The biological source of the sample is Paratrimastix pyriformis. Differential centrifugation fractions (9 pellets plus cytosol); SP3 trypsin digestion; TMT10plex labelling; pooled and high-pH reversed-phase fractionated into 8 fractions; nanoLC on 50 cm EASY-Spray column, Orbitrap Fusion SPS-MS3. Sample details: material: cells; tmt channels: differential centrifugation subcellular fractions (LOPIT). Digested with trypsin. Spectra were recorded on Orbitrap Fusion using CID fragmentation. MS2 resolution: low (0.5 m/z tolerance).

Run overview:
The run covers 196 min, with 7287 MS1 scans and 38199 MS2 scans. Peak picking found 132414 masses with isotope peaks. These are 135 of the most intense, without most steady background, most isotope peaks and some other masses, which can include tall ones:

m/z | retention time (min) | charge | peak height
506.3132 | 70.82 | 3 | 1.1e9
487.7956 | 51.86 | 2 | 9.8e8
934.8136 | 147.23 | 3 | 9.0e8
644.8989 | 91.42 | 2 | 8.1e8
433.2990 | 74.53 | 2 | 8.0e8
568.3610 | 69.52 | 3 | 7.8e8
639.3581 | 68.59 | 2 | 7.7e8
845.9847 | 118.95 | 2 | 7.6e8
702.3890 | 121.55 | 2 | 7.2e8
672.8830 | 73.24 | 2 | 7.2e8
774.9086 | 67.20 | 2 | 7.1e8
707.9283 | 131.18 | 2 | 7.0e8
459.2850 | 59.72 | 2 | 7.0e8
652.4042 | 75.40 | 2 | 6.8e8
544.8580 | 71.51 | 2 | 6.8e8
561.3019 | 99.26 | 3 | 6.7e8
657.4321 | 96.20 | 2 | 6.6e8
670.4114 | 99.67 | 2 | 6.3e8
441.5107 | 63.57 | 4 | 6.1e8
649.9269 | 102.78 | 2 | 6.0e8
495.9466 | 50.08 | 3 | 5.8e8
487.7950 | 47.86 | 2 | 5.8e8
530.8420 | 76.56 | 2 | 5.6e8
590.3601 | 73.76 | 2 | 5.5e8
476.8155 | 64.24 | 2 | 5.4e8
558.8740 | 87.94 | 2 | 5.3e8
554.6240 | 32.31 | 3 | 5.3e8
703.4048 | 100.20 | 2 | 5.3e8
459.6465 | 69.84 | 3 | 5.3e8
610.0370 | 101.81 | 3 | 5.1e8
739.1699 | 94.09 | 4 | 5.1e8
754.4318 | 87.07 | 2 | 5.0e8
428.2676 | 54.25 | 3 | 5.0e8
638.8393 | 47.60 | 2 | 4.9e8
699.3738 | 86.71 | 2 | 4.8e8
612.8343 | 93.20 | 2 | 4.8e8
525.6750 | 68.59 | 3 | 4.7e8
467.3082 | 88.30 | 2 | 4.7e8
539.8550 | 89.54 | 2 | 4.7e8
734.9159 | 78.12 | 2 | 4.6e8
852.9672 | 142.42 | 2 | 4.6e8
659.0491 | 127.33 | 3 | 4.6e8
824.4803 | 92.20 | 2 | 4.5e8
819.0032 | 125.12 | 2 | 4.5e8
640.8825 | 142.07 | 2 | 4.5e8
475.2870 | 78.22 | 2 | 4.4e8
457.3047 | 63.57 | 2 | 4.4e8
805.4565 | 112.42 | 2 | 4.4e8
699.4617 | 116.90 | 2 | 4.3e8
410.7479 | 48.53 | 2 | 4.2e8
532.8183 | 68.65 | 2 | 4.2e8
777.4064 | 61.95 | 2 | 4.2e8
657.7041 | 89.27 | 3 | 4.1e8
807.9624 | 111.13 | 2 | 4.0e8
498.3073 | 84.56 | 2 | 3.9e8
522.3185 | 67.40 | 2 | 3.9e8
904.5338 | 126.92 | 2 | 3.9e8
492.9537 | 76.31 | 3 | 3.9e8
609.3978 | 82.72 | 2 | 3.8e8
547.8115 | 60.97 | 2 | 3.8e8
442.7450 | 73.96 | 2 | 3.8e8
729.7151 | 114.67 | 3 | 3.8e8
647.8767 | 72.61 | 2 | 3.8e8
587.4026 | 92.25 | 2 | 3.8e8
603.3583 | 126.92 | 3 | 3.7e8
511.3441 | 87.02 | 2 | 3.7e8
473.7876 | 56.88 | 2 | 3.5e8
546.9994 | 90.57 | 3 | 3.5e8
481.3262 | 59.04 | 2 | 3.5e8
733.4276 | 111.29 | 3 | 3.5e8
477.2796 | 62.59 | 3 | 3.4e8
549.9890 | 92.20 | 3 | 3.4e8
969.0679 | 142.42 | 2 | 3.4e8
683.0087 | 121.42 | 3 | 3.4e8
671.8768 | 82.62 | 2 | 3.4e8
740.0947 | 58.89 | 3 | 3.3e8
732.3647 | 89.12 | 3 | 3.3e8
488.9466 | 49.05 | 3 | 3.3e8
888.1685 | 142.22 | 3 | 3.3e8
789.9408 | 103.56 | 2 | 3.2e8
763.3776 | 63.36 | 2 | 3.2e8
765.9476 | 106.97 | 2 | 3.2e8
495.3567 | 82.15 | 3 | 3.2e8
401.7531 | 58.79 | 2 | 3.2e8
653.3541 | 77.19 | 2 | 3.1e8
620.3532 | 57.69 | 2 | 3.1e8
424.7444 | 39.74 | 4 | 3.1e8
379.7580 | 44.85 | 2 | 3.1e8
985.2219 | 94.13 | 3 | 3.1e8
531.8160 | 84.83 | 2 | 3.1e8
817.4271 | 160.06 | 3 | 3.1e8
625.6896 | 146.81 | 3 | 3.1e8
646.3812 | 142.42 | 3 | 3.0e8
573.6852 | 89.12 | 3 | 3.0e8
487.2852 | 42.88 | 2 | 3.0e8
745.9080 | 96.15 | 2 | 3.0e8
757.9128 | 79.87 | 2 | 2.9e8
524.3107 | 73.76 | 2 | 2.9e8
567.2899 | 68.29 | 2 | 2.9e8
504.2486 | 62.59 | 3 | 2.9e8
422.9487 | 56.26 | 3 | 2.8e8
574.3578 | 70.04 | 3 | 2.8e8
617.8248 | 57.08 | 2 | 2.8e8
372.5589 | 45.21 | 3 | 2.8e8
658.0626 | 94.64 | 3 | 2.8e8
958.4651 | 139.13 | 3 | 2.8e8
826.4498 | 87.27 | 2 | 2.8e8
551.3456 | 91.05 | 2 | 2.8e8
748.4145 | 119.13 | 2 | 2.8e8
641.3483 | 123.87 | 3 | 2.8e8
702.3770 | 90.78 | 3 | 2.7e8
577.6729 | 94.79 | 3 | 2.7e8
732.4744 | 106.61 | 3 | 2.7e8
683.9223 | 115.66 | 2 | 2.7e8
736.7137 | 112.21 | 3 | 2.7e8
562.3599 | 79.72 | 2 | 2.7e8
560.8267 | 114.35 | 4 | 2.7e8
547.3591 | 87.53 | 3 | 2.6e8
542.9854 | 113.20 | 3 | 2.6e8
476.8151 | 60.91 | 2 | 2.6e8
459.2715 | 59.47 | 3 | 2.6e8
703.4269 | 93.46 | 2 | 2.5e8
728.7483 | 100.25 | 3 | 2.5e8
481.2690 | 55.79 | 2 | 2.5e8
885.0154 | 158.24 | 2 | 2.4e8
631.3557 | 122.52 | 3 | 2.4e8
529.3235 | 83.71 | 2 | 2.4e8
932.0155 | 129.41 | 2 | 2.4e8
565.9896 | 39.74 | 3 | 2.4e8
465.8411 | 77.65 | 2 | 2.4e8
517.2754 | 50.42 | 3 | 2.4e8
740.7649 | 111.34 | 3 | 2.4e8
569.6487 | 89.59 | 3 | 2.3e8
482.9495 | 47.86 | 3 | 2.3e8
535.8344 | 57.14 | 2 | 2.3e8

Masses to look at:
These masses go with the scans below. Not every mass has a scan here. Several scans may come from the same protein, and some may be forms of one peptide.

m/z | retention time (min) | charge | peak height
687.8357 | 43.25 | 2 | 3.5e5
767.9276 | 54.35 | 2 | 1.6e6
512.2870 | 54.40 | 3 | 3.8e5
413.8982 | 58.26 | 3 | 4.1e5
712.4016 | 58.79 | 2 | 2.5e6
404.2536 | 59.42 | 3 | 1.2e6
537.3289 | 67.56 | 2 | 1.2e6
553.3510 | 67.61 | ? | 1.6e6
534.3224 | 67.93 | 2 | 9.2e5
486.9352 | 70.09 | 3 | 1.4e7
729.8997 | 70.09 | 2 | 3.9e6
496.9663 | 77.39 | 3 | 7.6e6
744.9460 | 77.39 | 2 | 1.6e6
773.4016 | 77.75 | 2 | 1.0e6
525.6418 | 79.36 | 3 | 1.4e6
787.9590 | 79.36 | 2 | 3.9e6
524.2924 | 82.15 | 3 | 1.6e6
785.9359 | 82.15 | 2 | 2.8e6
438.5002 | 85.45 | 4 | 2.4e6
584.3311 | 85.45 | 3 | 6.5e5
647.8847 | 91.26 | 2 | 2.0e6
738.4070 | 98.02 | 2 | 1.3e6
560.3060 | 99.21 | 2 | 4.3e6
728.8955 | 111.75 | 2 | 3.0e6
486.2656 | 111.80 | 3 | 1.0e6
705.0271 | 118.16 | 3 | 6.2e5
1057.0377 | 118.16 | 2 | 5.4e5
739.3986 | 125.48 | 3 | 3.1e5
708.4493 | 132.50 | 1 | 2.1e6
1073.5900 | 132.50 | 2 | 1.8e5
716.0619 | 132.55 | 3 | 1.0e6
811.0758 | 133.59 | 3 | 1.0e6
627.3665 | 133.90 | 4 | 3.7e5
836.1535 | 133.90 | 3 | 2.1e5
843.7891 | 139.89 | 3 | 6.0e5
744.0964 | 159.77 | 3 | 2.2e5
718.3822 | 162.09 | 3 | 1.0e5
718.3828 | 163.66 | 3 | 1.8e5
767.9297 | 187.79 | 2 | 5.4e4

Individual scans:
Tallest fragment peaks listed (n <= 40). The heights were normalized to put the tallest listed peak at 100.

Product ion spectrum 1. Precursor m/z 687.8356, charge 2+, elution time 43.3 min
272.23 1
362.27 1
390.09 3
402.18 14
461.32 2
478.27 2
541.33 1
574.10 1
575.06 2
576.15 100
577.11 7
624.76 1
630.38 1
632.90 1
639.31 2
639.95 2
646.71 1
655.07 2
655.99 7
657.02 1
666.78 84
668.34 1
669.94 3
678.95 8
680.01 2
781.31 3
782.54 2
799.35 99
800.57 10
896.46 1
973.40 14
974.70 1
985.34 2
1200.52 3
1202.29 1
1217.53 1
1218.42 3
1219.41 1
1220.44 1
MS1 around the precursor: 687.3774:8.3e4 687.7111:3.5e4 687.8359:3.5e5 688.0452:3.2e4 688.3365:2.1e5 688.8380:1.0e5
What each peak is: 402.18 (y3 +INR) | 799.35 (y7) | 390.09 (b1 +[TMT6plex]-C[Carbamidomethyl]) | 576.15 (b3 +AD) | 973.40 (b7) | 1200.52 (b9 +IN) | 781.31 (y7-H2O) | 678.95 (prec-H2O++) | 577.11 (b3 iso1)
Sequence: [TMT6plex]-C[Carbamidomethyl]ADPQGDINR 99%

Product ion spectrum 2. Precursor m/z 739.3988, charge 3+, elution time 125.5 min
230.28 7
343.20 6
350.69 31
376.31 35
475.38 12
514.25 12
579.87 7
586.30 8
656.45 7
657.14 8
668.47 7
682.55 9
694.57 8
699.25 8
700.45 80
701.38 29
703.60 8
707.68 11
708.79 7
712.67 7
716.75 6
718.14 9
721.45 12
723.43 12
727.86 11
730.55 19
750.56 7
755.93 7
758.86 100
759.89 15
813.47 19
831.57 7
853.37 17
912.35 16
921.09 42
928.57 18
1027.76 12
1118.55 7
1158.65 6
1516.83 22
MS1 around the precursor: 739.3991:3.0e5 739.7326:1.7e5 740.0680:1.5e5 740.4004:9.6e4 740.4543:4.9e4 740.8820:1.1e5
What each peak is: 376.31 (y1 +K[TMT6plex]) | 475.38 (y2 +V) | 700.45 (y4 +PQ) | 350.69 (y4++) | 813.47 (b6) | 928.57 (b7 +D) | 1027.76 (b8 +V) | 514.25 (b8++) | 1158.65 (b9 +M) | 579.87 (b9++) | 694.57 (b11++ +DN) | 1516.83 (b12 +E) | 758.86 (b12++) | 921.09 (b15++ +PQV) | 682.55 (y4-H2O) | 586.30 (b3 or y8-H2O++) | 701.38 (y4 iso1)
Sequence: [TMT6plex]-GIWAGVDVMDNEPQVK[TMT6plex] 99%

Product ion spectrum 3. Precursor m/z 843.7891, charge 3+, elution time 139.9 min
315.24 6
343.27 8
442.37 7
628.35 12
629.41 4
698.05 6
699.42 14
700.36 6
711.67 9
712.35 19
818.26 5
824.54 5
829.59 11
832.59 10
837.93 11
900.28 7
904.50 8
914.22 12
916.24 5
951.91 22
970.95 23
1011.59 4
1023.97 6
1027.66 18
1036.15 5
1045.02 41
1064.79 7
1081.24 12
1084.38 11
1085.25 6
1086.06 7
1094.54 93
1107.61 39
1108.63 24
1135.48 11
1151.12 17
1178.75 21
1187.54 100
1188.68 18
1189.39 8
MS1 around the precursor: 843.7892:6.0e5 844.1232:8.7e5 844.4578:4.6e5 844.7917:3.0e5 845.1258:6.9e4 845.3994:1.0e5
What each peak is: 1107.61 (y10) | 698.05 (y12++ +MR) | 916.24 (y16++) | 951.91 (y17++ +A) | 1045.02 (y19++ +GE) | 1094.54 (y20++ +V) | 343.27 (b1 +[TMT6plex]-I) | 442.37 (b2 +V) | 628.35 (b4 +GE) | 699.42 (b5 +A) | 1064.79 (b8 +FFA) | 1135.48 (b9 +A) | 712.35 (b11++ +MR) | 832.59 (b14++ +PGS) | 914.22 (b15++ +Y) | 970.95 (b16++ +L) | 1084.38 (b18++ +IN) | 315.24 (a1) | 837.93 (prec-H2O+++) | 629.41 (b4 iso1) | 700.36 (b5 iso1) | 1108.63 (y10 iso1)
Sequence: [TMT6plex]-IVGEAFFAAMRPGSYLINTSR 99%

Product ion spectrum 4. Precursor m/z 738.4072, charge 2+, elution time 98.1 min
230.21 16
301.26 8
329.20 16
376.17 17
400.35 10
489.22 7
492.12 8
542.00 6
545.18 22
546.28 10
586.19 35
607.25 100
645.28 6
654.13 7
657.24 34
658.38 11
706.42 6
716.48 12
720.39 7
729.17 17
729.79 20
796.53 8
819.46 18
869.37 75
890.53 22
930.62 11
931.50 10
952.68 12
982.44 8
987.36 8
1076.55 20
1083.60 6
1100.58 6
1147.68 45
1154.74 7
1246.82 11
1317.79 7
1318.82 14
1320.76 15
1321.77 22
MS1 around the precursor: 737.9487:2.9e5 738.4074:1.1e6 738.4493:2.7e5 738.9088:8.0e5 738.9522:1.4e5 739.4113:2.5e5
What each peak is: 607.25 (y5) | 819.46 (y7 +PD) | 890.53 (y8 +A) | 1076.55 (y10 +GE) | 1147.68 (y11 +A) | 329.20 (b1 +[TMT6plex]-V) | 400.35 (b2 +A) | 586.19 (b4 +GE) | 657.24 (b5 +A) | 869.37 (b7 +PD) | 982.44 (b8 +L) | 1083.60 (b9 +T) | 1154.74 (b10 +A) | 376.17 (y3-NH3) | 301.26 (a1) | 729.17 (prec-H2O++) | 658.38 (b5 iso1)
Sequence: [TMT6plex]-VAGEAPDLTAFR 99%

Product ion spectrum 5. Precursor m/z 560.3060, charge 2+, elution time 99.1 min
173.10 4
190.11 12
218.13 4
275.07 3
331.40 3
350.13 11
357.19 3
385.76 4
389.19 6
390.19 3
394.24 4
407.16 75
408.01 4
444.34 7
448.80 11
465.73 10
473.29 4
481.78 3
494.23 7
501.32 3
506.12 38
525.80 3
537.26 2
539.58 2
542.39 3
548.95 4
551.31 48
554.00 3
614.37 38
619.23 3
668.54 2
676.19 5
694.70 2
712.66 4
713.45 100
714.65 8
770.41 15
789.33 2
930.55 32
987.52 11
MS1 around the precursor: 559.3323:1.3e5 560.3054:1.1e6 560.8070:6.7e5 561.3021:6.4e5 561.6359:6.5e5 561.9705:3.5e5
What each peak is: 190.11 (y2 +GN) | 350.13 (y3 +C[Carbamidomethyl]) | 407.16 (y4 +G) | 506.12 (y5 +V) | 619.23 (y6 +L) | 676.19 (y7 +G) | 789.33 (y8 +L) | 444.34 (b2 +[TMT6plex]-TL) | 501.32 (b3 +G) | 614.37 (b4 +L) | 713.45 (b5 +V) | 770.41 (b6 +G) | 930.55 (b7 +C[Carbamidomethyl]) | 987.52 (b8 +G) | 173.10 (y2-NH3) | 389.19 (y4-H2O) | 473.29 (a3) | 551.31 (prec-H2O++) | 408.01 (y4 iso1)
Sequence: [TMT6plex]-TLGLVGC[Carbamidomethyl]GN 99%

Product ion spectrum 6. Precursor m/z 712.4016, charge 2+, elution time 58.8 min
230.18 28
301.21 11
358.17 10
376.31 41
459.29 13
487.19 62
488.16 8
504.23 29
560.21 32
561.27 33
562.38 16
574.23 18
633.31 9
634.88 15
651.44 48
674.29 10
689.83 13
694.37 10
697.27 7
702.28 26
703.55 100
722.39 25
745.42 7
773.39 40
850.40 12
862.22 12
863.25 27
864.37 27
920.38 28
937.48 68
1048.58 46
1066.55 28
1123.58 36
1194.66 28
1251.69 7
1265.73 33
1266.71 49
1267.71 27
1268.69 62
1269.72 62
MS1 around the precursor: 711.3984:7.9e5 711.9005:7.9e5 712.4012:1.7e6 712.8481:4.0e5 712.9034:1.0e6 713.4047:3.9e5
What each peak is: 376.31 (y1 +K[TMT6plex]) | 504.23 (y2 +Q) | 651.44 (y3 +F) | 722.39 (y4 +A) | 850.40 (y5 +Q) | 937.48 (y6 +S) | 1066.55 (y7 +E) | 1123.58 (y8 +G) | 301.21 (b1 +[TMT6plex]-A) | 358.17 (b2 +G) | 487.19 (b3 +E) | 574.23 (b4 +S) | 702.28 (b5 +Q) | 773.39 (b6 +A) | 920.38 (b7 +F) | 1048.58 (b8 +Q) | 633.31 (y3-H2O) | 459.29 (a3) | 674.29 (a5) | 745.42 (a6) | 703.55 (prec-H2O++) | 488.16 (b3 iso1)
Sequence: [TMT6plex]-AGESQAFQK[TMT6plex] 99%

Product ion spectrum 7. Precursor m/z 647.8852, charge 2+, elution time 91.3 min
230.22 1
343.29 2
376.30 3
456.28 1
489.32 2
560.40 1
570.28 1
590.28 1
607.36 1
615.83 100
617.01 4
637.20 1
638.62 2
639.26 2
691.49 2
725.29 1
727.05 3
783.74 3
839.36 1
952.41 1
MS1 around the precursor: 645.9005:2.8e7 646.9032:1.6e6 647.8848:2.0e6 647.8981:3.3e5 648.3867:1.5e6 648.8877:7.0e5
What each peak is: 376.30 (y1 +K[TMT6plex]) | 456.28 (b2 +[TMT6plex]-LL)
Sequence: [TMT6plex]-LLNAM[Oxidation]MK[TMT6plex] 70% or [TMT6plex]-LLNAMM[Oxidation]K[TMT6plex] 20%
The peaks do not settle the modification site.

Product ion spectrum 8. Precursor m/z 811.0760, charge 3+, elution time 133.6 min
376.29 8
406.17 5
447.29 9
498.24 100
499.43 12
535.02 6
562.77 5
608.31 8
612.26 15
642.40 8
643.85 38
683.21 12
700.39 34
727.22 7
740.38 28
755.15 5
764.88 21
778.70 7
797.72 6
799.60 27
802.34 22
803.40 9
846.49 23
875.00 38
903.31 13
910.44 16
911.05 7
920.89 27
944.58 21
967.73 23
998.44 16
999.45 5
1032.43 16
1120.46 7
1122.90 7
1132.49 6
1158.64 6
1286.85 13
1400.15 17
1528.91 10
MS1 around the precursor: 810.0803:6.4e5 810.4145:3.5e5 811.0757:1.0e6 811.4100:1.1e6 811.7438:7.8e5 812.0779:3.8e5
What each peak is: 498.24 (y4) | 612.26 (y5 +N) | 683.21 (y6 +A) | 740.38 (y7 +G) | 903.31 (y8 +Y) | 1032.43 (y9 +E) | 642.40 (b3 +[TMT6plex]-IWL) | 802.34 (b4 +C[Carbamidomethyl]) | 998.44 (b6 +PV) | 1158.64 (b7 +C[Carbamidomethyl]) | 1286.85 (b9 +GA) | 643.85 (b9++) | 700.39 (b10++ +I) | 1528.91 (b11 +E) | 764.88 (b11++) | 846.49 (b12++ +Y) | 875.00 (b13++ +G) | 910.44 (b14++ +A) | 967.73 (b15++ +N) | 499.43 (y4 iso1) | 803.40 (b4 iso1) | 999.45 (b6 iso1)
Sequence: [TMT6plex]-IWLC[Carbamidomethyl]PVC[Carbamidomethyl]GAIEYGANPPER 99%

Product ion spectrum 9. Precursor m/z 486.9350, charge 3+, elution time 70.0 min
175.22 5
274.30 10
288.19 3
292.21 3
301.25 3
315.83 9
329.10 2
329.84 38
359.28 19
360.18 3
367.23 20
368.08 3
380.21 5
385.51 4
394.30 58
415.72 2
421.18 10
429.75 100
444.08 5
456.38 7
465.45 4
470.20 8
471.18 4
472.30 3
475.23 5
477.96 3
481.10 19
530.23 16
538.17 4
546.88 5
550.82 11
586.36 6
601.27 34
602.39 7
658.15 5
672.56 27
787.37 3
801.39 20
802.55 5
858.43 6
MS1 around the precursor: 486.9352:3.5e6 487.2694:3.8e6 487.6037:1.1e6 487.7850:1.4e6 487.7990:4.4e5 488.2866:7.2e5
What each peak is: 175.22 (y1 +R) | 288.19 (y2 +L) | 359.28 (y3 +A) | 601.27 (y5 +LE) | 301.25 (y5++) | 672.56 (y6 +A) | 801.39 (y7 +E) | 465.45 (y8++ +Q) | 546.88 (y9++ +Y) | 367.23 (b1 +[TMT6plex]-H) | 530.23 (b2 +Y) | 658.15 (b3 +Q) | 329.84 (b3++) | 787.37 (b4 +E) | 394.30 (b4++) | 858.43 (b5 +A) | 429.75 (b5++) | 550.82 (b7++ +LE) | 586.36 (b8++ +A) | 470.20 (y4-H2O) | 421.18 (b5-NH3++ or b5-H2O++) | 481.10 (prec-H2O+++) | 360.18 (y3 iso1) | 368.08 (b1 iso1) | 602.39 (y5 iso1) | 802.55 (y7 iso1)
Sequence: [TMT6plex]-HYQEALEALR 99%

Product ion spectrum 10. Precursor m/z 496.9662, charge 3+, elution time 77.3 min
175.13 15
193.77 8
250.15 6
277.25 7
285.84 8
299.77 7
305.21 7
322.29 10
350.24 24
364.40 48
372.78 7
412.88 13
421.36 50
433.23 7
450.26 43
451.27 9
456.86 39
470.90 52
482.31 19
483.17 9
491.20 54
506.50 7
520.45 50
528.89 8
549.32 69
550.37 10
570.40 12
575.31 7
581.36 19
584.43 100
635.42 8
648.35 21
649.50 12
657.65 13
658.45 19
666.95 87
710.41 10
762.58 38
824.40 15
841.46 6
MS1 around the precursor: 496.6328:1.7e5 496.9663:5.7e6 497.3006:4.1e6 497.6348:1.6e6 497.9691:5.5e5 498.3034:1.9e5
What each peak is: 175.13 (y1 +R) | 322.29 (y2 +F) | 450.26 (y3 +Q) | 549.32 (y4 +V) | 648.35 (y5 +V) | 762.58 (y6 +N) | 193.77 (b1++ +[TMT6plex]-R) | 250.15 (b2++ +I) | 299.77 (b3++ +V) | 364.40 (b4++ +E) | 841.46 (b5 +N) | 421.36 (b5++) | 470.90 (b6++ +V) | 520.45 (b7++ +V) | 584.43 (b8++ +Q) | 305.21 (y2-NH3) | 433.23 (y3-NH3) | 372.78 (y6-H2O++) | 482.31 (b2-NH3) | 581.36 (b3-NH3) | 710.41 (b4-NH3) | 575.31 (b8-H2O++) | 570.40 (a3) | 491.20 (prec-H2O+++) | 451.27 (y3 iso1) | 550.37 (y4 iso1) | 649.50 (y5 iso1)
Sequence: [TMT6plex]-RIVENVVQFR 99%

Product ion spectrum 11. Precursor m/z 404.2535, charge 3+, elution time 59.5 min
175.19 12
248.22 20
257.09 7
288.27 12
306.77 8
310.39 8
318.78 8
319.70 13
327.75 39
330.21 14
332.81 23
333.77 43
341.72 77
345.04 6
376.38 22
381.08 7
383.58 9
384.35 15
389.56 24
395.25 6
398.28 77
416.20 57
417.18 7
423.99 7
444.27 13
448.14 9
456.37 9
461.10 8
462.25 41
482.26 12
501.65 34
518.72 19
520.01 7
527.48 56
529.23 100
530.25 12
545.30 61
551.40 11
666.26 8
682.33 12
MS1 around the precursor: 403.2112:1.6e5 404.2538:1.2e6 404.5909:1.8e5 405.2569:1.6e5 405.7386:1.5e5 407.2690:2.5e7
What each peak is: 175.19 (y1 +R) | 416.20 (y3 +QI) | 529.23 (y4 +L) | 666.26 (y5 +H) | 333.77 (y5++) | 384.35 (y6++ +T) | 444.27 (b2 +[TMT6plex]-TL) | 545.30 (b3 +T) | 682.33 (b4 +H) | 341.72 (b4++) | 462.25 (b6++ +LQ) | 518.72 (b7++ +I) | 332.81 (b4-H2O++) | 417.18 (y3 iso1) | 530.25 (y4 iso1)
Sequence: [TMT6plex]-TLTHLQIR 99%

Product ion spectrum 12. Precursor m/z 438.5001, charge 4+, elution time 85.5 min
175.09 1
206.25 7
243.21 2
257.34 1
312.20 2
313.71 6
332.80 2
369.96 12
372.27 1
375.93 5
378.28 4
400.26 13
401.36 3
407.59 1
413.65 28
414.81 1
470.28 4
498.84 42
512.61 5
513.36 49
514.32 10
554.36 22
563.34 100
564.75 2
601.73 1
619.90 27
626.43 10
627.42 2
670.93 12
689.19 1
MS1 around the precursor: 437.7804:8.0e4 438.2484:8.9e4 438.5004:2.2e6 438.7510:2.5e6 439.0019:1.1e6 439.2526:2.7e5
What each peak is: 175.09 (y1 +R) | 312.20 (y2 +H) | 206.25 (y3++ +V) | 470.28 (y7++) | 498.84 (y8++ +G) | 563.34 (y9++ +E) | 375.93 (y9+++) | 619.90 (y10++ +I) | 400.26 (b2 +[TMT6plex]-GL) | 513.36 (b3 +L) | 626.43 (b4 +I) | 378.28 (b5++ +E) | 670.93 (b10++) | 554.36 (y9-H2O++) | 413.65 (y6++ or y10+++) | 401.36 (b2 iso1) | 514.32 (b3 iso1) | 627.42 (b4 iso1)
Sequence: [TMT6plex]-GLLIEGIHYDVHR 99%

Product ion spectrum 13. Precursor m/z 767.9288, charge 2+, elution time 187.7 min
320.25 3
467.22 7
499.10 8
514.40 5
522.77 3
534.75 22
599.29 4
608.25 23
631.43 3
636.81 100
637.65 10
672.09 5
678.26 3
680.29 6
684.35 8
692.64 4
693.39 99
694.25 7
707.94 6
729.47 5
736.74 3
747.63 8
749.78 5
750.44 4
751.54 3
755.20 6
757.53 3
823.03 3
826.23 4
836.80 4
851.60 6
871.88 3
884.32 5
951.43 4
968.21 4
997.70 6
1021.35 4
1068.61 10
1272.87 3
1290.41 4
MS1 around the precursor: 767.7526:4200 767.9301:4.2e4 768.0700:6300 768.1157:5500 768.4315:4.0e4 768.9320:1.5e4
What each peak is: 320.25 (y3 +GLM) | 467.22 (y4 +F) | 851.60 (y8) | 514.40 (b3 +[TMT6plex]-NAV) | 684.35 (b5 +AV) | 884.32 (b7 +AE) | 997.70 (b8 +L) | 1068.61 (b9 +A) | 1272.87 (b11 +FG)
Sequence: [TMT6plex]-NAVAVAELAFGLM 90%

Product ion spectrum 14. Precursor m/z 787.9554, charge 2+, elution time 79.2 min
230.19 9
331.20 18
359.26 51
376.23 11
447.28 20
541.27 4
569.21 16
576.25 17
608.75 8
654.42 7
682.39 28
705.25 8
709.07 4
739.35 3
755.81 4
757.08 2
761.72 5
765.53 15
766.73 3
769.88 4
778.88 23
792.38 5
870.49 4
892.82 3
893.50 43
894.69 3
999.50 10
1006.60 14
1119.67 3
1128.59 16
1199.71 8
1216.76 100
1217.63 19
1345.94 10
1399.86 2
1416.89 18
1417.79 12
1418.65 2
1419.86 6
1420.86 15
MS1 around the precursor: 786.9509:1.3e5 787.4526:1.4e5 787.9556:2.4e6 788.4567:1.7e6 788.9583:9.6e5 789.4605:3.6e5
What each peak is: 376.23 (y1 +K[TMT6plex]) | 447.28 (y2 +A) | 576.25 (y3 +E) | 705.25 (y4 +E) | 792.38 (y5 +S) | 893.50 (y6 +T) | 1006.60 (y7 +I) | 1119.67 (y8 +L) | 1216.76 (y9 +P) | 608.75 (y9++) | 359.26 (b1 +[TMT6plex]-E) | 569.21 (b3 +PL) | 682.39 (b4 +I) | 870.49 (b6 +TS) | 999.50 (b7 +E) | 1128.59 (b8 +E) | 765.53 (b5-H2O) | 331.20 (a1) | 541.27 (a3) | 654.42 (a4) | 778.88 (prec-H2O++) | 894.69 (y6 iso1) | 1217.63 (y9 iso1)
Sequence: [TMT6plex]-EPLITSEEAK[TMT6plex] 99%

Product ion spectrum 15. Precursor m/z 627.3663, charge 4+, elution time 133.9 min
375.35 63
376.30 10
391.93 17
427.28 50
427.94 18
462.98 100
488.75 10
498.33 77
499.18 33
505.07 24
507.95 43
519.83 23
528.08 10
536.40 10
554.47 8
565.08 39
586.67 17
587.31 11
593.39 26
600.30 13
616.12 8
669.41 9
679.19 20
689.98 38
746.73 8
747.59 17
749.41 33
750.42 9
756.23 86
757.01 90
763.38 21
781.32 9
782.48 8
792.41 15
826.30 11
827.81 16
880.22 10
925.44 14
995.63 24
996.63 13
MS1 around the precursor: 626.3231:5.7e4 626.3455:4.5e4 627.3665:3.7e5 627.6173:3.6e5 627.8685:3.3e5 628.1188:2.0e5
What each peak is: 505.07 (y2 +EK[TMT6plex]) | 749.41 (y4 +PF) | 375.35 (y4++) | 507.95 (y7++ +PPA) | 536.40 (y8++ +G) | 565.08 (y9++ +G) | 600.30 (y10++ +A) | 756.23 (y13++ +PSQ) | 792.41 (y14++ +A) | 827.81 (y15++ +A) | 669.41 (b5) | 462.98 (b8++ +IAA) | 995.63 (b9 +A) | 689.98 (b13++) | 750.42 (y4 iso1) | 996.63 (b9 iso1)
Sequence: [TMT6plex]-AAALLIAAAPSQAGGPPAPFEK[TMT6plex] 99%

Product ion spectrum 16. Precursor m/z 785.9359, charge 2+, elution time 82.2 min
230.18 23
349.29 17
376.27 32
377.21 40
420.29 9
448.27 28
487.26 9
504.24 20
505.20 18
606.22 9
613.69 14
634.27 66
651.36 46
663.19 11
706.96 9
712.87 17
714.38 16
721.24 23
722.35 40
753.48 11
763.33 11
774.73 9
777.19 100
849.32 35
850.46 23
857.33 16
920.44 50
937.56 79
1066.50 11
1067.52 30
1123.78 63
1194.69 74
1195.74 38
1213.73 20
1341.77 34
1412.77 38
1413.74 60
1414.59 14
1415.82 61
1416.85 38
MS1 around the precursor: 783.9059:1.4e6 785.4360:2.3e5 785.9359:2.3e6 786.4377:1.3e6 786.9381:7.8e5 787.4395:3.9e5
Against scan 6, the neutral mass is about 147.07 Da heavier. Recurring here: scan 6's y1, y2, y3, y4, y6, y7 and y8. Moved by the same mass: scan 6's b1 to 448.27 (b2 here), b3 to 634.27 (b4 here), b4 to 721.24 (b5 here), b5 to 849.32 (b6 here), b6 to 920.44 (b7 here).
What each peak is: 376.27 (y1 +K[TMT6plex]) | 504.24 (y2 +Q) | 651.36 (y3 +F) | 722.35 (y4 +A) | 937.56 (y6 +SQ) | 1066.50 (y7 +E) | 1123.78 (y8 +G) | 1194.69 (y9 +A) | 377.21 (b1 +[TMT6plex]-F) | 448.27 (b2 +A) | 634.27 (b4 +GE) | 721.24 (b5 +S) | 849.32 (b6 +Q) | 920.44 (b7 +A) | 1067.52 (b8 +F) | 349.29 (a1) | 420.29 (a2) | 606.22 (a4) | 487.26 (b3-H2O or y2-NH3) | 777.19 (prec-H2O++) | 1195.74 (y9 iso1)
Sequence: [TMT6plex]-FAGESQAFQK[TMT6plex] 99%

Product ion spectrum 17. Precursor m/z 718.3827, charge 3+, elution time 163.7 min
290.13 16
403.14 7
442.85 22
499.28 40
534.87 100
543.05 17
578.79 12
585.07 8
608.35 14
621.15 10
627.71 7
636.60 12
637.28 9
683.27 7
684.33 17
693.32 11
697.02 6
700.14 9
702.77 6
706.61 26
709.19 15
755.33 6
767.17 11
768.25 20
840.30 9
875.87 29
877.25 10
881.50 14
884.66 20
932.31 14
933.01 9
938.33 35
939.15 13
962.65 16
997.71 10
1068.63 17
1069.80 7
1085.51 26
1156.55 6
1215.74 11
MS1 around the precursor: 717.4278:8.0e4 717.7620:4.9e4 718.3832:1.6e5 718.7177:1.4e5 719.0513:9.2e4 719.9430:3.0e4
Relative to scan 13, this peptide measures about 618.28 Da heavier. The peaks in common include scan 13's b5, b7, b8 and b9. Shifted by that mass: that scan's y3 to 938.33 (y8 here), y4 to 1085.51 (y9 here).
What each peak is: 290.13 (y2 +DR) | 403.14 (y3 +I) | 621.15 (y5 +M[Oxidation]A) | 768.25 (y6 +M[Oxidation]) | 881.50 (y7 +L) | 938.33 (y8 +G) | 1085.51 (y9 +F) | 1156.55 (y10 +A) | 578.79 (y10++) | 700.14 (y12++ +EL) | 684.33 (b5) | 755.33 (b6 +A) | 884.66 (b7 +E) | 442.85 (b7++) | 997.71 (b8 +L) | 499.28 (b8++) | 1068.63 (b9 +A) | 534.87 (b9++) | 1215.74 (b10 +F) | 608.35 (b10++) | 637.28 (b11++ +G) | 693.32 (b12++ +L) | 767.17 (b13++ +M[Oxidation]) | 840.30 (b14++ +M[Oxidation]) | 875.87 (b15++ +A) | 932.31 (b16++ +I) | 627.71 (b11-H2O++) | 939.15 (y8 iso1) | 1069.80 (b9 iso1)
Sequence: [TMT6plex]-NAVAVAELAFGLM[Oxidation]M[Oxidation]AIDR 99%

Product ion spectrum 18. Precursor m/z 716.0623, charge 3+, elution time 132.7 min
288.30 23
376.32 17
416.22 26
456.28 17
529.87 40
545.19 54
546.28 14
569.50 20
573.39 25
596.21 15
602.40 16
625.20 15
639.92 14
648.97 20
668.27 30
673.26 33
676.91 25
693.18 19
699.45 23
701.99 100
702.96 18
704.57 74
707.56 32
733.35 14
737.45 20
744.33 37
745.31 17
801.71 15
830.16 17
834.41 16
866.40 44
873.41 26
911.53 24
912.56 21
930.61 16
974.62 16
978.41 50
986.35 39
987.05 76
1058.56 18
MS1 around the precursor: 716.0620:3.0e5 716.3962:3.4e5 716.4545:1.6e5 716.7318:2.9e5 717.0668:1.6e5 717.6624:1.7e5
What each peak is: 416.22 (y3 +QIR) | 545.19 (y4 +E) | 673.26 (y5 +Q) | 744.33 (y6 +A) | 873.41 (y7 +E) | 456.28 (b2 +[TMT6plex]-IL) | 569.50 (b3 +I) | 911.53 (b6 +VDQ) | 1058.56 (b7 +F) | 529.87 (b7++) | 573.39 (b8++ +S) | 701.99 (b10++ +QE) | 737.45 (b11++ +A) | 801.71 (b12++ +Q) | 866.40 (b13++ +E) | 986.35 (b15++ +QI) | 546.28 (y4 iso1) | 745.31 (y6 iso1)
Sequence: [TMT6plex]-ILIVDQFSQEAQEQIR 99%

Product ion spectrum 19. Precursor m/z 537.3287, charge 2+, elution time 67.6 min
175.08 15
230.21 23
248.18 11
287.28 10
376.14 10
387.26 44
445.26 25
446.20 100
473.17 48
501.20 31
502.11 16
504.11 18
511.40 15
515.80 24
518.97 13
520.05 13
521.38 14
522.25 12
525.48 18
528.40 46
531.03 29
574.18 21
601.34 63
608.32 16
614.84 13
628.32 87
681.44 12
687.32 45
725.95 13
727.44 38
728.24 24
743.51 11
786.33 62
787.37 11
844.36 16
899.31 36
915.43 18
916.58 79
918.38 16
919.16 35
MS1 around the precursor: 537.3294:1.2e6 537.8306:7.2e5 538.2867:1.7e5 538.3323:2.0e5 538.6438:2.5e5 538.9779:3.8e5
What each peak is: 175.08 (y1 +R) | 387.26 (y3 +VL) | 628.32 (y5 +QI) | 743.51 (y6 +D) | 446.20 (b2 +[TMT6plex]-TD) | 574.18 (b3 +Q) | 687.32 (b4 +I) | 786.33 (b5 +V) | 899.31 (b6 +L) | 528.40 (prec-H2O++) | 787.37 (b5 iso1)
Sequence: [TMT6plex]-TDQIVLR 85%

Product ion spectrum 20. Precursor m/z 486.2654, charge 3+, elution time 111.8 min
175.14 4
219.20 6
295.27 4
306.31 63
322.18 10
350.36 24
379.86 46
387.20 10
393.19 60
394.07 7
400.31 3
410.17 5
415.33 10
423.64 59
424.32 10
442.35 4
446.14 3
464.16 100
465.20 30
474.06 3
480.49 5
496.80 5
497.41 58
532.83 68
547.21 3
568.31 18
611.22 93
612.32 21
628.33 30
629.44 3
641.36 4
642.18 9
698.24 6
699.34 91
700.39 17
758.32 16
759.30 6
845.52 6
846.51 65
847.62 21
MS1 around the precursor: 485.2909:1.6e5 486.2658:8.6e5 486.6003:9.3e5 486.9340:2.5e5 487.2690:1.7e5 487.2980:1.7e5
Against scan 3, this peptide measures about 1072.57 Da lighter. The peaks in common include scan 3's b2, b4 and b5. Moved by the same mass, divided by the ion's charge: that scan's y16++ to 379.86 (y6++ here), y17++ to 415.33 (y7++ here).
What each peak is: 175.14 (y1 +R) | 322.18 (y2 +M[Oxidation]) | 393.19 (y3 +A) | 464.16 (y4 +A) | 611.22 (y5 +F) | 306.31 (y5++) | 758.32 (y6 +F) | 379.86 (y6++) | 415.33 (y7++ +A) | 442.35 (b2 +[TMT6plex]-IV) | 628.33 (b4 +GE) | 699.34 (b5 +A) | 350.36 (b5++) | 846.51 (b6 +F) | 423.64 (b6++) | 497.41 (b7++ +F) | 532.83 (b8++ +A) | 568.31 (b9++ +A) | 642.18 (b10++ +M[Oxidation]) | 446.14 (y4-H2O) | 394.07 (y3 iso1) | 465.20 (y4 iso1) | 612.32 (y5 iso1) | 629.44 (b4 iso1) | 700.39 (b5 iso1) | 759.30 (y6 iso1) | 847.62 (b6 iso1)
Sequence: [TMT6plex]-IVGEAFFAAM[Oxidation]R 99%

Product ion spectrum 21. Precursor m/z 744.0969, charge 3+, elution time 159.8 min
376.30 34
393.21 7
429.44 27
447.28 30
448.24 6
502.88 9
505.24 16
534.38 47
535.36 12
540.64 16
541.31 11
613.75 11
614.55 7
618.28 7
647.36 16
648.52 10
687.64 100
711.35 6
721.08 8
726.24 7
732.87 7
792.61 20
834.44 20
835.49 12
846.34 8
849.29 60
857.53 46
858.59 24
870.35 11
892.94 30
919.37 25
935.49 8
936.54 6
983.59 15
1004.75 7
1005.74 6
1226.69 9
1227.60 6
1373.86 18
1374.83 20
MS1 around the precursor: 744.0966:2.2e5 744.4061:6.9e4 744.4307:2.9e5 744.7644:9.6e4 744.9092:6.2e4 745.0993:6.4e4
What each peak is: 376.30 (y1 +K[TMT6plex]) | 447.28 (y2 +A) | 534.38 (y3 +S) | 647.36 (y4 +L) | 857.53 (y6 +PI) | 429.44 (y6++) | 1004.75 (y7 +F) | 502.88 (y7++) | 834.44 (b5) | 935.49 (b6 +T) | 1226.69 (b8 +YQ) | 613.75 (b8++) | 687.64 (b9++ +F) | 792.61 (b11++ +PI) | 849.29 (b12++ +L) | 892.94 (b13++ +S) | 448.24 (y2 iso1) | 535.36 (y3 iso1) | 835.49 (b5 iso1) | 858.59 (y6 iso1) | 936.54 (b6 iso1) | 1227.60 (b8 iso1)
Sequence: [TMT6plex]-C[Carbamidomethyl]FALITYQFPILSAK[TMT6plex] 99%

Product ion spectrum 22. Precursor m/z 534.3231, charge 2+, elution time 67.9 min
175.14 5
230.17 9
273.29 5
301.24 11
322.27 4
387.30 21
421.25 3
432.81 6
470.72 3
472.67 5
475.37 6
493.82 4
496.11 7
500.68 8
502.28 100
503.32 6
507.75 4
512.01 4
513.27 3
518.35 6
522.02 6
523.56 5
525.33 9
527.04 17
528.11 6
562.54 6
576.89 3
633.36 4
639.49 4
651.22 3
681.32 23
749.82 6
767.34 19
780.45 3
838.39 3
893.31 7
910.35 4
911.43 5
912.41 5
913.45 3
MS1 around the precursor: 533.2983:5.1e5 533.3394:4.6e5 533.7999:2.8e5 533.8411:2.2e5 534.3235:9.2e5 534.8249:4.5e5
What each peak is: 175.14 (y1 +R) | 387.30 (y3 +VL) | 502.28 (y4 +D) | 767.34 (y7 +PAP) | 301.24 (b1 +[TMT6plex]-A) | 681.32 (b5) | 780.45 (b6 +V) | 273.29 (a1) | 525.33 (prec-H2O++) | 503.32 (y4 iso1)
Sequence: [TMT6plex]-APAPDVLR 55%

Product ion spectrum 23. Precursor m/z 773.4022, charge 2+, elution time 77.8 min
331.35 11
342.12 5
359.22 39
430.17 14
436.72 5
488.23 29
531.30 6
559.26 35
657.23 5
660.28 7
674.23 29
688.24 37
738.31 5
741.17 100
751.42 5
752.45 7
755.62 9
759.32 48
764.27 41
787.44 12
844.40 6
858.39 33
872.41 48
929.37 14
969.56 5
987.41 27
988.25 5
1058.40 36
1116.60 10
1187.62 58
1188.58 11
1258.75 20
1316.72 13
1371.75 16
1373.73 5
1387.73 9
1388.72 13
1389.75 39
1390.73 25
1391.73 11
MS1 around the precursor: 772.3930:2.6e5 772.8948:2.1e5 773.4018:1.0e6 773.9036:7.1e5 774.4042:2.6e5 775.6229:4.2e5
What each peak is: 488.23 (y4) | 674.23 (y6 +GE) | 787.44 (y7 +I) | 858.39 (y8 +A) | 987.41 (y9 +E) | 1116.60 (y10 +E) | 1187.62 (y11 +A) | 430.17 (b2 +[TMT6plex]-Q[Deamidated]A) | 559.26 (b3 +E) | 688.24 (b4 +E) | 759.32 (b5 +A) | 872.41 (b6 +I) | 929.37 (b7 +G) | 1058.40 (b8 +E) | 1258.75 (b10 +EA) | 1371.75 (b11 +L) | 342.12 (y3-NH3) | 657.23 (y6-NH3) | 969.56 (y9-H2O) | 741.17 (b5-H2O) | 331.35 (a1) | 531.30 (a3) | 660.28 (a4) | 844.40 (a6) | 359.22 (y3 or b1) | 764.27 (prec-H2O++) | 988.25 (y9 iso1) | 1188.58 (y11 iso1)
Sequence: [TMT6plex]-Q[Deamidated]AEEAIGEEALR 98%

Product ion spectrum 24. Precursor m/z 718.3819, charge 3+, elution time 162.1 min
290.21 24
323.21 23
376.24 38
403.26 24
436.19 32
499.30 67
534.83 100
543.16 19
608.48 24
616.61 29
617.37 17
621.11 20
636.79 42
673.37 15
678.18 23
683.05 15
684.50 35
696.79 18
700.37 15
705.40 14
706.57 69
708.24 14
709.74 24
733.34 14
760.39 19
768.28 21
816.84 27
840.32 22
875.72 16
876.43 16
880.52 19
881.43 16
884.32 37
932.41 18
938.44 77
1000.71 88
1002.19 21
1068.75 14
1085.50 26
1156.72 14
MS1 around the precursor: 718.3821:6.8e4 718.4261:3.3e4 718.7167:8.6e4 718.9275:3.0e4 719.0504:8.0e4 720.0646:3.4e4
Same precursor as scan 17, but 2 min earlier. Recurring here: scan 17's b16++, y2, y3, y5, y6, y8, y9 and y10.
What each peak is: 290.21 (y2 +DR) | 403.26 (y3 +I) | 621.11 (y5 +M[Oxidation]A) | 768.28 (y6 +M[Oxidation]) | 938.44 (y8 +GL) | 1085.50 (y9 +F) | 543.16 (y9++) | 1156.72 (y10 +A) | 684.50 (b5) | 884.32 (b7 +AE) | 499.30 (b8++ +L) | 1068.75 (b9 +A) | 534.83 (b9++) | 608.48 (b10++ +F) | 636.79 (b11++ +G) | 840.32 (b14++ +LM[Oxidation]M[Oxidation]) | 876.43 (b15++ +A) | 932.41 (b16++ +I)
Sequence: [TMT6plex]-NAVAVAELAFGLM[Oxidation]M[Oxidation]AIDR 99%

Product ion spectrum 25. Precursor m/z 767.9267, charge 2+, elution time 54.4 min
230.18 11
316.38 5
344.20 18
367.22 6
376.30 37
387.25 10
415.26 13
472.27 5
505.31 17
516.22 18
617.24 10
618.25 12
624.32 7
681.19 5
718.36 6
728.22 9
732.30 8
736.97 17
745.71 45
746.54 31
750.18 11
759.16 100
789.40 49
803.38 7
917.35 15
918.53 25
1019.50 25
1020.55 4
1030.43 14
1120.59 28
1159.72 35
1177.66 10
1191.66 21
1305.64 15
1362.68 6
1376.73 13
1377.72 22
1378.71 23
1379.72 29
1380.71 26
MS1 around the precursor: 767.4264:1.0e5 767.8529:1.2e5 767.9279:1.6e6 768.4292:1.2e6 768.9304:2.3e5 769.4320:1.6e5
What each peak is: 376.30 (y1 +K[TMT6plex]) | 505.31 (y2 +E) | 618.25 (y3 +L) | 732.30 (y4 +N) | 789.40 (y5 +G) | 918.53 (y6 +E) | 1019.50 (y7 +T) | 1120.59 (y8 +T) | 1191.66 (y9 +A) | 344.20 (b1 +[TMT6plex]-N) | 415.26 (b2 +A) | 516.22 (b3 +T) | 617.24 (b4 +T) | 803.38 (b6 +EG) | 917.35 (b7 +N) | 1030.43 (b8 +L) | 1159.72 (b9 +E) | 728.22 (b5-H2O) | 316.38 (a1) | 387.25 (a2) | 718.36 (a5) | 759.16 (prec-H2O++) | 1020.55 (y7 iso1)
Sequence: [TMT6plex]-NATTEGNLEK[TMT6plex] 99%

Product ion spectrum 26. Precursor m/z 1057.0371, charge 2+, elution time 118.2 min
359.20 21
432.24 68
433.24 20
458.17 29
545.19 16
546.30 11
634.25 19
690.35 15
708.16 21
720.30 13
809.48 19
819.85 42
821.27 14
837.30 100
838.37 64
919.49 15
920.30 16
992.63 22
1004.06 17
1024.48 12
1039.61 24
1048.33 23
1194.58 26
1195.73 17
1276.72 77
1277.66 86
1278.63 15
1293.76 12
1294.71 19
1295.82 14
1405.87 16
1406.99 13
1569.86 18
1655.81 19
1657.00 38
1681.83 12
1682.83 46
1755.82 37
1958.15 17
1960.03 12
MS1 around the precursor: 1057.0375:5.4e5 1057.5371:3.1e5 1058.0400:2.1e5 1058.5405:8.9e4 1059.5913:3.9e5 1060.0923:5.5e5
What each peak is: 432.24 (y4) | 634.25 (y6 +SD) | 919.49 (y9 +VGE) | 1276.72 (y12 +PLF) | 1405.87 (y13 +E) | 1655.81 (y15 +SY) | 359.20 (b1 +[TMT6plex]-E) | 458.17 (b2 +V) | 545.19 (b3 +S) | 708.16 (b4 +Y) | 837.30 (b5 +E) | 1194.58 (b8 +PLF) | 1293.76 (b9 +V) | 1681.83 (b13) | 690.35 (b4-H2O) | 809.48 (a5) | 433.24 (y4 iso1) | 838.37 (b5 iso1) | 1195.73 (b8 iso1) | 1406.99 (y13 iso1)
Sequence: [TMT6plex]-EVSYEPLFVGESDGSLR 99%

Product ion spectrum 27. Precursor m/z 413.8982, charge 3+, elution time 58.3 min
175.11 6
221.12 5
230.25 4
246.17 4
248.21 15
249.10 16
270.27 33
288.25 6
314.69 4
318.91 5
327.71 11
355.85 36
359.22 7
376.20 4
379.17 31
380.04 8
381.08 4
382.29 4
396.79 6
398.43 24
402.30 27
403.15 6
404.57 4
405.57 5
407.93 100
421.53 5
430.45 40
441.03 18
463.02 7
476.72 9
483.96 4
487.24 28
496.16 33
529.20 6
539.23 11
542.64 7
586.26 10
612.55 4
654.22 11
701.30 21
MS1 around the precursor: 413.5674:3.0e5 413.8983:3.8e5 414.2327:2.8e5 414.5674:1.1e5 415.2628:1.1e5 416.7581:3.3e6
What each peak is: 175.11 (y1 +R) | 288.25 (y2 +L) | 402.30 (y3 +N) | 539.23 (y4 +H) | 270.27 (y4++) | 654.22 (y5 +D) | 327.71 (y5++) | 487.24 (b2 +[TMT6plex]-WA) | 586.26 (b3 +V) | 701.30 (b4 +D) | 476.72 (b6++ +HN) | 407.93 (prec-H2O+++) | 403.15 (y3 iso1)
Sequence: [TMT6plex]-WAVDHNLR 99%

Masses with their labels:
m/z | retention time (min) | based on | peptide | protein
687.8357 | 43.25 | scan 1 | [TMT6plex]-C[Carbamidomethyl]ADPQGDINR | Vint domain-containing protein (A0ABQ8UNB4)
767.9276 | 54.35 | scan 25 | [TMT6plex]-NATTEGNLEK[TMT6plex] | Rubrerythrin family protein (A0ABQ8U6J6)
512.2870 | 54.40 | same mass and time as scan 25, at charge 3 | [TMT6plex]-NATTEGNLEK[TMT6plex] | Rubrerythrin family protein (A0ABQ8U6J6)
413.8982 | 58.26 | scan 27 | [TMT6plex]-WAVDHNLR | Vint domain-containing protein (A0ABQ8UNB4)
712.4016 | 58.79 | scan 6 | [TMT6plex]-AGESQAFQK[TMT6plex] | Rubrerythrin family protein (A0ABQ8U6J6)
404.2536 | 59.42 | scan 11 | [TMT6plex]-TLTHLQIR | Uncharacterized protein (A0ABQ8UDJ5)
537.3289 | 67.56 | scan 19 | [TMT6plex]-TDQIVLR | Hydrocephalus-inducing protein (A0ABQ8UX09)
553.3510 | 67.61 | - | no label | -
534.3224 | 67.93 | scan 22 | [TMT6plex]-APAPDVLR (uncertain) | Uncharacterized protein (A0ABQ8UDJ5), if the peptide is right
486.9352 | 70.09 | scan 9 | [TMT6plex]-HYQEALEALR | Rubrerythrin family protein (A0ABQ8U6J6)
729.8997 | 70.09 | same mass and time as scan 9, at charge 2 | [TMT6plex]-HYQEALEALR | Rubrerythrin family protein (A0ABQ8U6J6)
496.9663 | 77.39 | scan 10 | [TMT6plex]-RIVENVVQFR | Phosphoglycerate dehydrogenase (A0ABQ8UHT1)
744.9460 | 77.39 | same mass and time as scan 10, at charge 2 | [TMT6plex]-RIVENVVQFR | Phosphoglycerate dehydrogenase (A0ABQ8UHT1)
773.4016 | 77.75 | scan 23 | [TMT6plex]-Q[Deamidated]AEEAIGEEALR | Phosphoglycerate dehydrogenase (A0ABQ8UHT1)
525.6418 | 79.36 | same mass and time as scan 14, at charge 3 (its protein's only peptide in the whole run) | [TMT6plex]-EPLITSEEAK[TMT6plex] | Magnesium transporter NIPA3 (A0ABQ8UHR7) (rests on one peptide)
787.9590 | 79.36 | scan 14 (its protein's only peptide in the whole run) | [TMT6plex]-EPLITSEEAK[TMT6plex] | Magnesium transporter NIPA3 (A0ABQ8UHR7) (rests on one peptide)
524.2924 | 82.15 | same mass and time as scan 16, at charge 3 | [TMT6plex]-FAGESQAFQK[TMT6plex] | Rubrerythrin family protein (A0ABQ8U6J6)
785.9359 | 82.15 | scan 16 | [TMT6plex]-FAGESQAFQK[TMT6plex] | Rubrerythrin family protein (A0ABQ8U6J6)
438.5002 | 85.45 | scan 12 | [TMT6plex]-GLLIEGIHYDVHR | Profilin (A0ABQ8UGI4)
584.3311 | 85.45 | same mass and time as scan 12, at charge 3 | [TMT6plex]-GLLIEGIHYDVHR | Profilin (A0ABQ8UGI4)
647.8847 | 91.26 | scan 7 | [TMT6plex]-LLNAM[Oxidation]MK[TMT6plex] (site uncertain) | Rubrerythrin family protein (A0ABQ8U6J6)
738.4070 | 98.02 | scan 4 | [TMT6plex]-VAGEAPDLTAFR | Hydrocephalus-inducing protein (A0ABQ8UX09)
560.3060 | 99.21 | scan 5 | [TMT6plex]-TLGLVGC[Carbamidomethyl]GN | Phosphoglycerate dehydrogenase (A0ABQ8UHT1)
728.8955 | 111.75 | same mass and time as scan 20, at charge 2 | [TMT6plex]-IVGEAFFAAM[Oxidation]R | Phosphoglycerate dehydrogenase (A0ABQ8UHT1)
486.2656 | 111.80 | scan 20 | [TMT6plex]-IVGEAFFAAM[Oxidation]R | Phosphoglycerate dehydrogenase (A0ABQ8UHT1)
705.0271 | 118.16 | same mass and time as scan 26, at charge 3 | [TMT6plex]-EVSYEPLFVGESDGSLR | Hydrocephalus-inducing protein (A0ABQ8UX09)
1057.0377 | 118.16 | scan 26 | [TMT6plex]-EVSYEPLFVGESDGSLR | Hydrocephalus-inducing protein (A0ABQ8UX09)
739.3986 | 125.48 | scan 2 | [TMT6plex]-GIWAGVDVMDNEPQVK[TMT6plex] | Phosphoglycerate dehydrogenase (A0ABQ8UHT1)
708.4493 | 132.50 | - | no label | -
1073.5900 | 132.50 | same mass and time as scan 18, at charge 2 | [TMT6plex]-ILIVDQFSQEAQEQIR | Phosphoglycerate dehydrogenase (A0ABQ8UHT1)
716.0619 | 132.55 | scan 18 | [TMT6plex]-ILIVDQFSQEAQEQIR | Phosphoglycerate dehydrogenase (A0ABQ8UHT1)
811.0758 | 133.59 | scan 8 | [TMT6plex]-IWLC[Carbamidomethyl]PVC[Carbamidomethyl]GAIEYGANPPER | Rubrerythrin family protein (A0ABQ8U6J6)
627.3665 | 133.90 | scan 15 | [TMT6plex]-AAALLIAAAPSQAGGPPAPFEK[TMT6plex] | Hydrocephalus-inducing protein (A0ABQ8UX09)
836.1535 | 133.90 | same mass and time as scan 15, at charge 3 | [TMT6plex]-AAALLIAAAPSQAGGPPAPFEK[TMT6plex] | Hydrocephalus-inducing protein (A0ABQ8UX09)
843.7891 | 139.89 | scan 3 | [TMT6plex]-IVGEAFFAAMRPGSYLINTSR | Phosphoglycerate dehydrogenase (A0ABQ8UHT1)
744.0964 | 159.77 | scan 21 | [TMT6plex]-C[Carbamidomethyl]FALITYQFPILSAK[TMT6plex] | Profilin (A0ABQ8UGI4)
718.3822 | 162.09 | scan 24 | [TMT6plex]-NAVAVAELAFGLM[Oxidation]M[Oxidation]AIDR | Phosphoglycerate dehydrogenase (A0ABQ8UHT1)
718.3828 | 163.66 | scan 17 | [TMT6plex]-NAVAVAELAFGLM[Oxidation]M[Oxidation]AIDR | Phosphoglycerate dehydrogenase (A0ABQ8UHT1)
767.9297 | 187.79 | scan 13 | [TMT6plex]-NAVAVAELAFGLM | Phosphoglycerate dehydrogenase (A0ABQ8UHT1)

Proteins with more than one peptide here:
- Scans 1 and 27: 2 peptides of Vint domain-containing protein (PAPYR_4023, A0ABQ8UNB4). These scans cover residues 60-67 and 250-259 of its 470 residues.
- Scans 2, 3, 5, 10, 13, 17, 18, 20, 23 and 24: 9 peptides of Phosphoglycerate dehydrogenase (PAPYR_6384, A0ABQ8UHT1). These scans cover residues 27-42, 122-149, 168-176, 238-258, 275-290 and 316-327 of its 343 residues.
- Scans 4, 15, 19 and 26: 4 peptides of Hydrocephalus-inducing protein (PAPYR_1595, A0ABQ8UX09). These scans cover residues 445-466, 595-601, 1676-1692 and 2479-2490 of its 2640 residues.
- Scans 6, 7, 8, 9, 16 and 25: 6 peptides of Rubrerythrin family protein (PAPYR_10151, A0ABQ8U6J6). These scans cover residues 13-22, 56-72, 117-126 and 137-155 of its 170 residues.
- Scans 12 and 21: 2 peptides of Profilin (PAPYR_8254, A0ABQ8UGI4). These scans cover residues 60-72 and 104-118 of its 134 residues.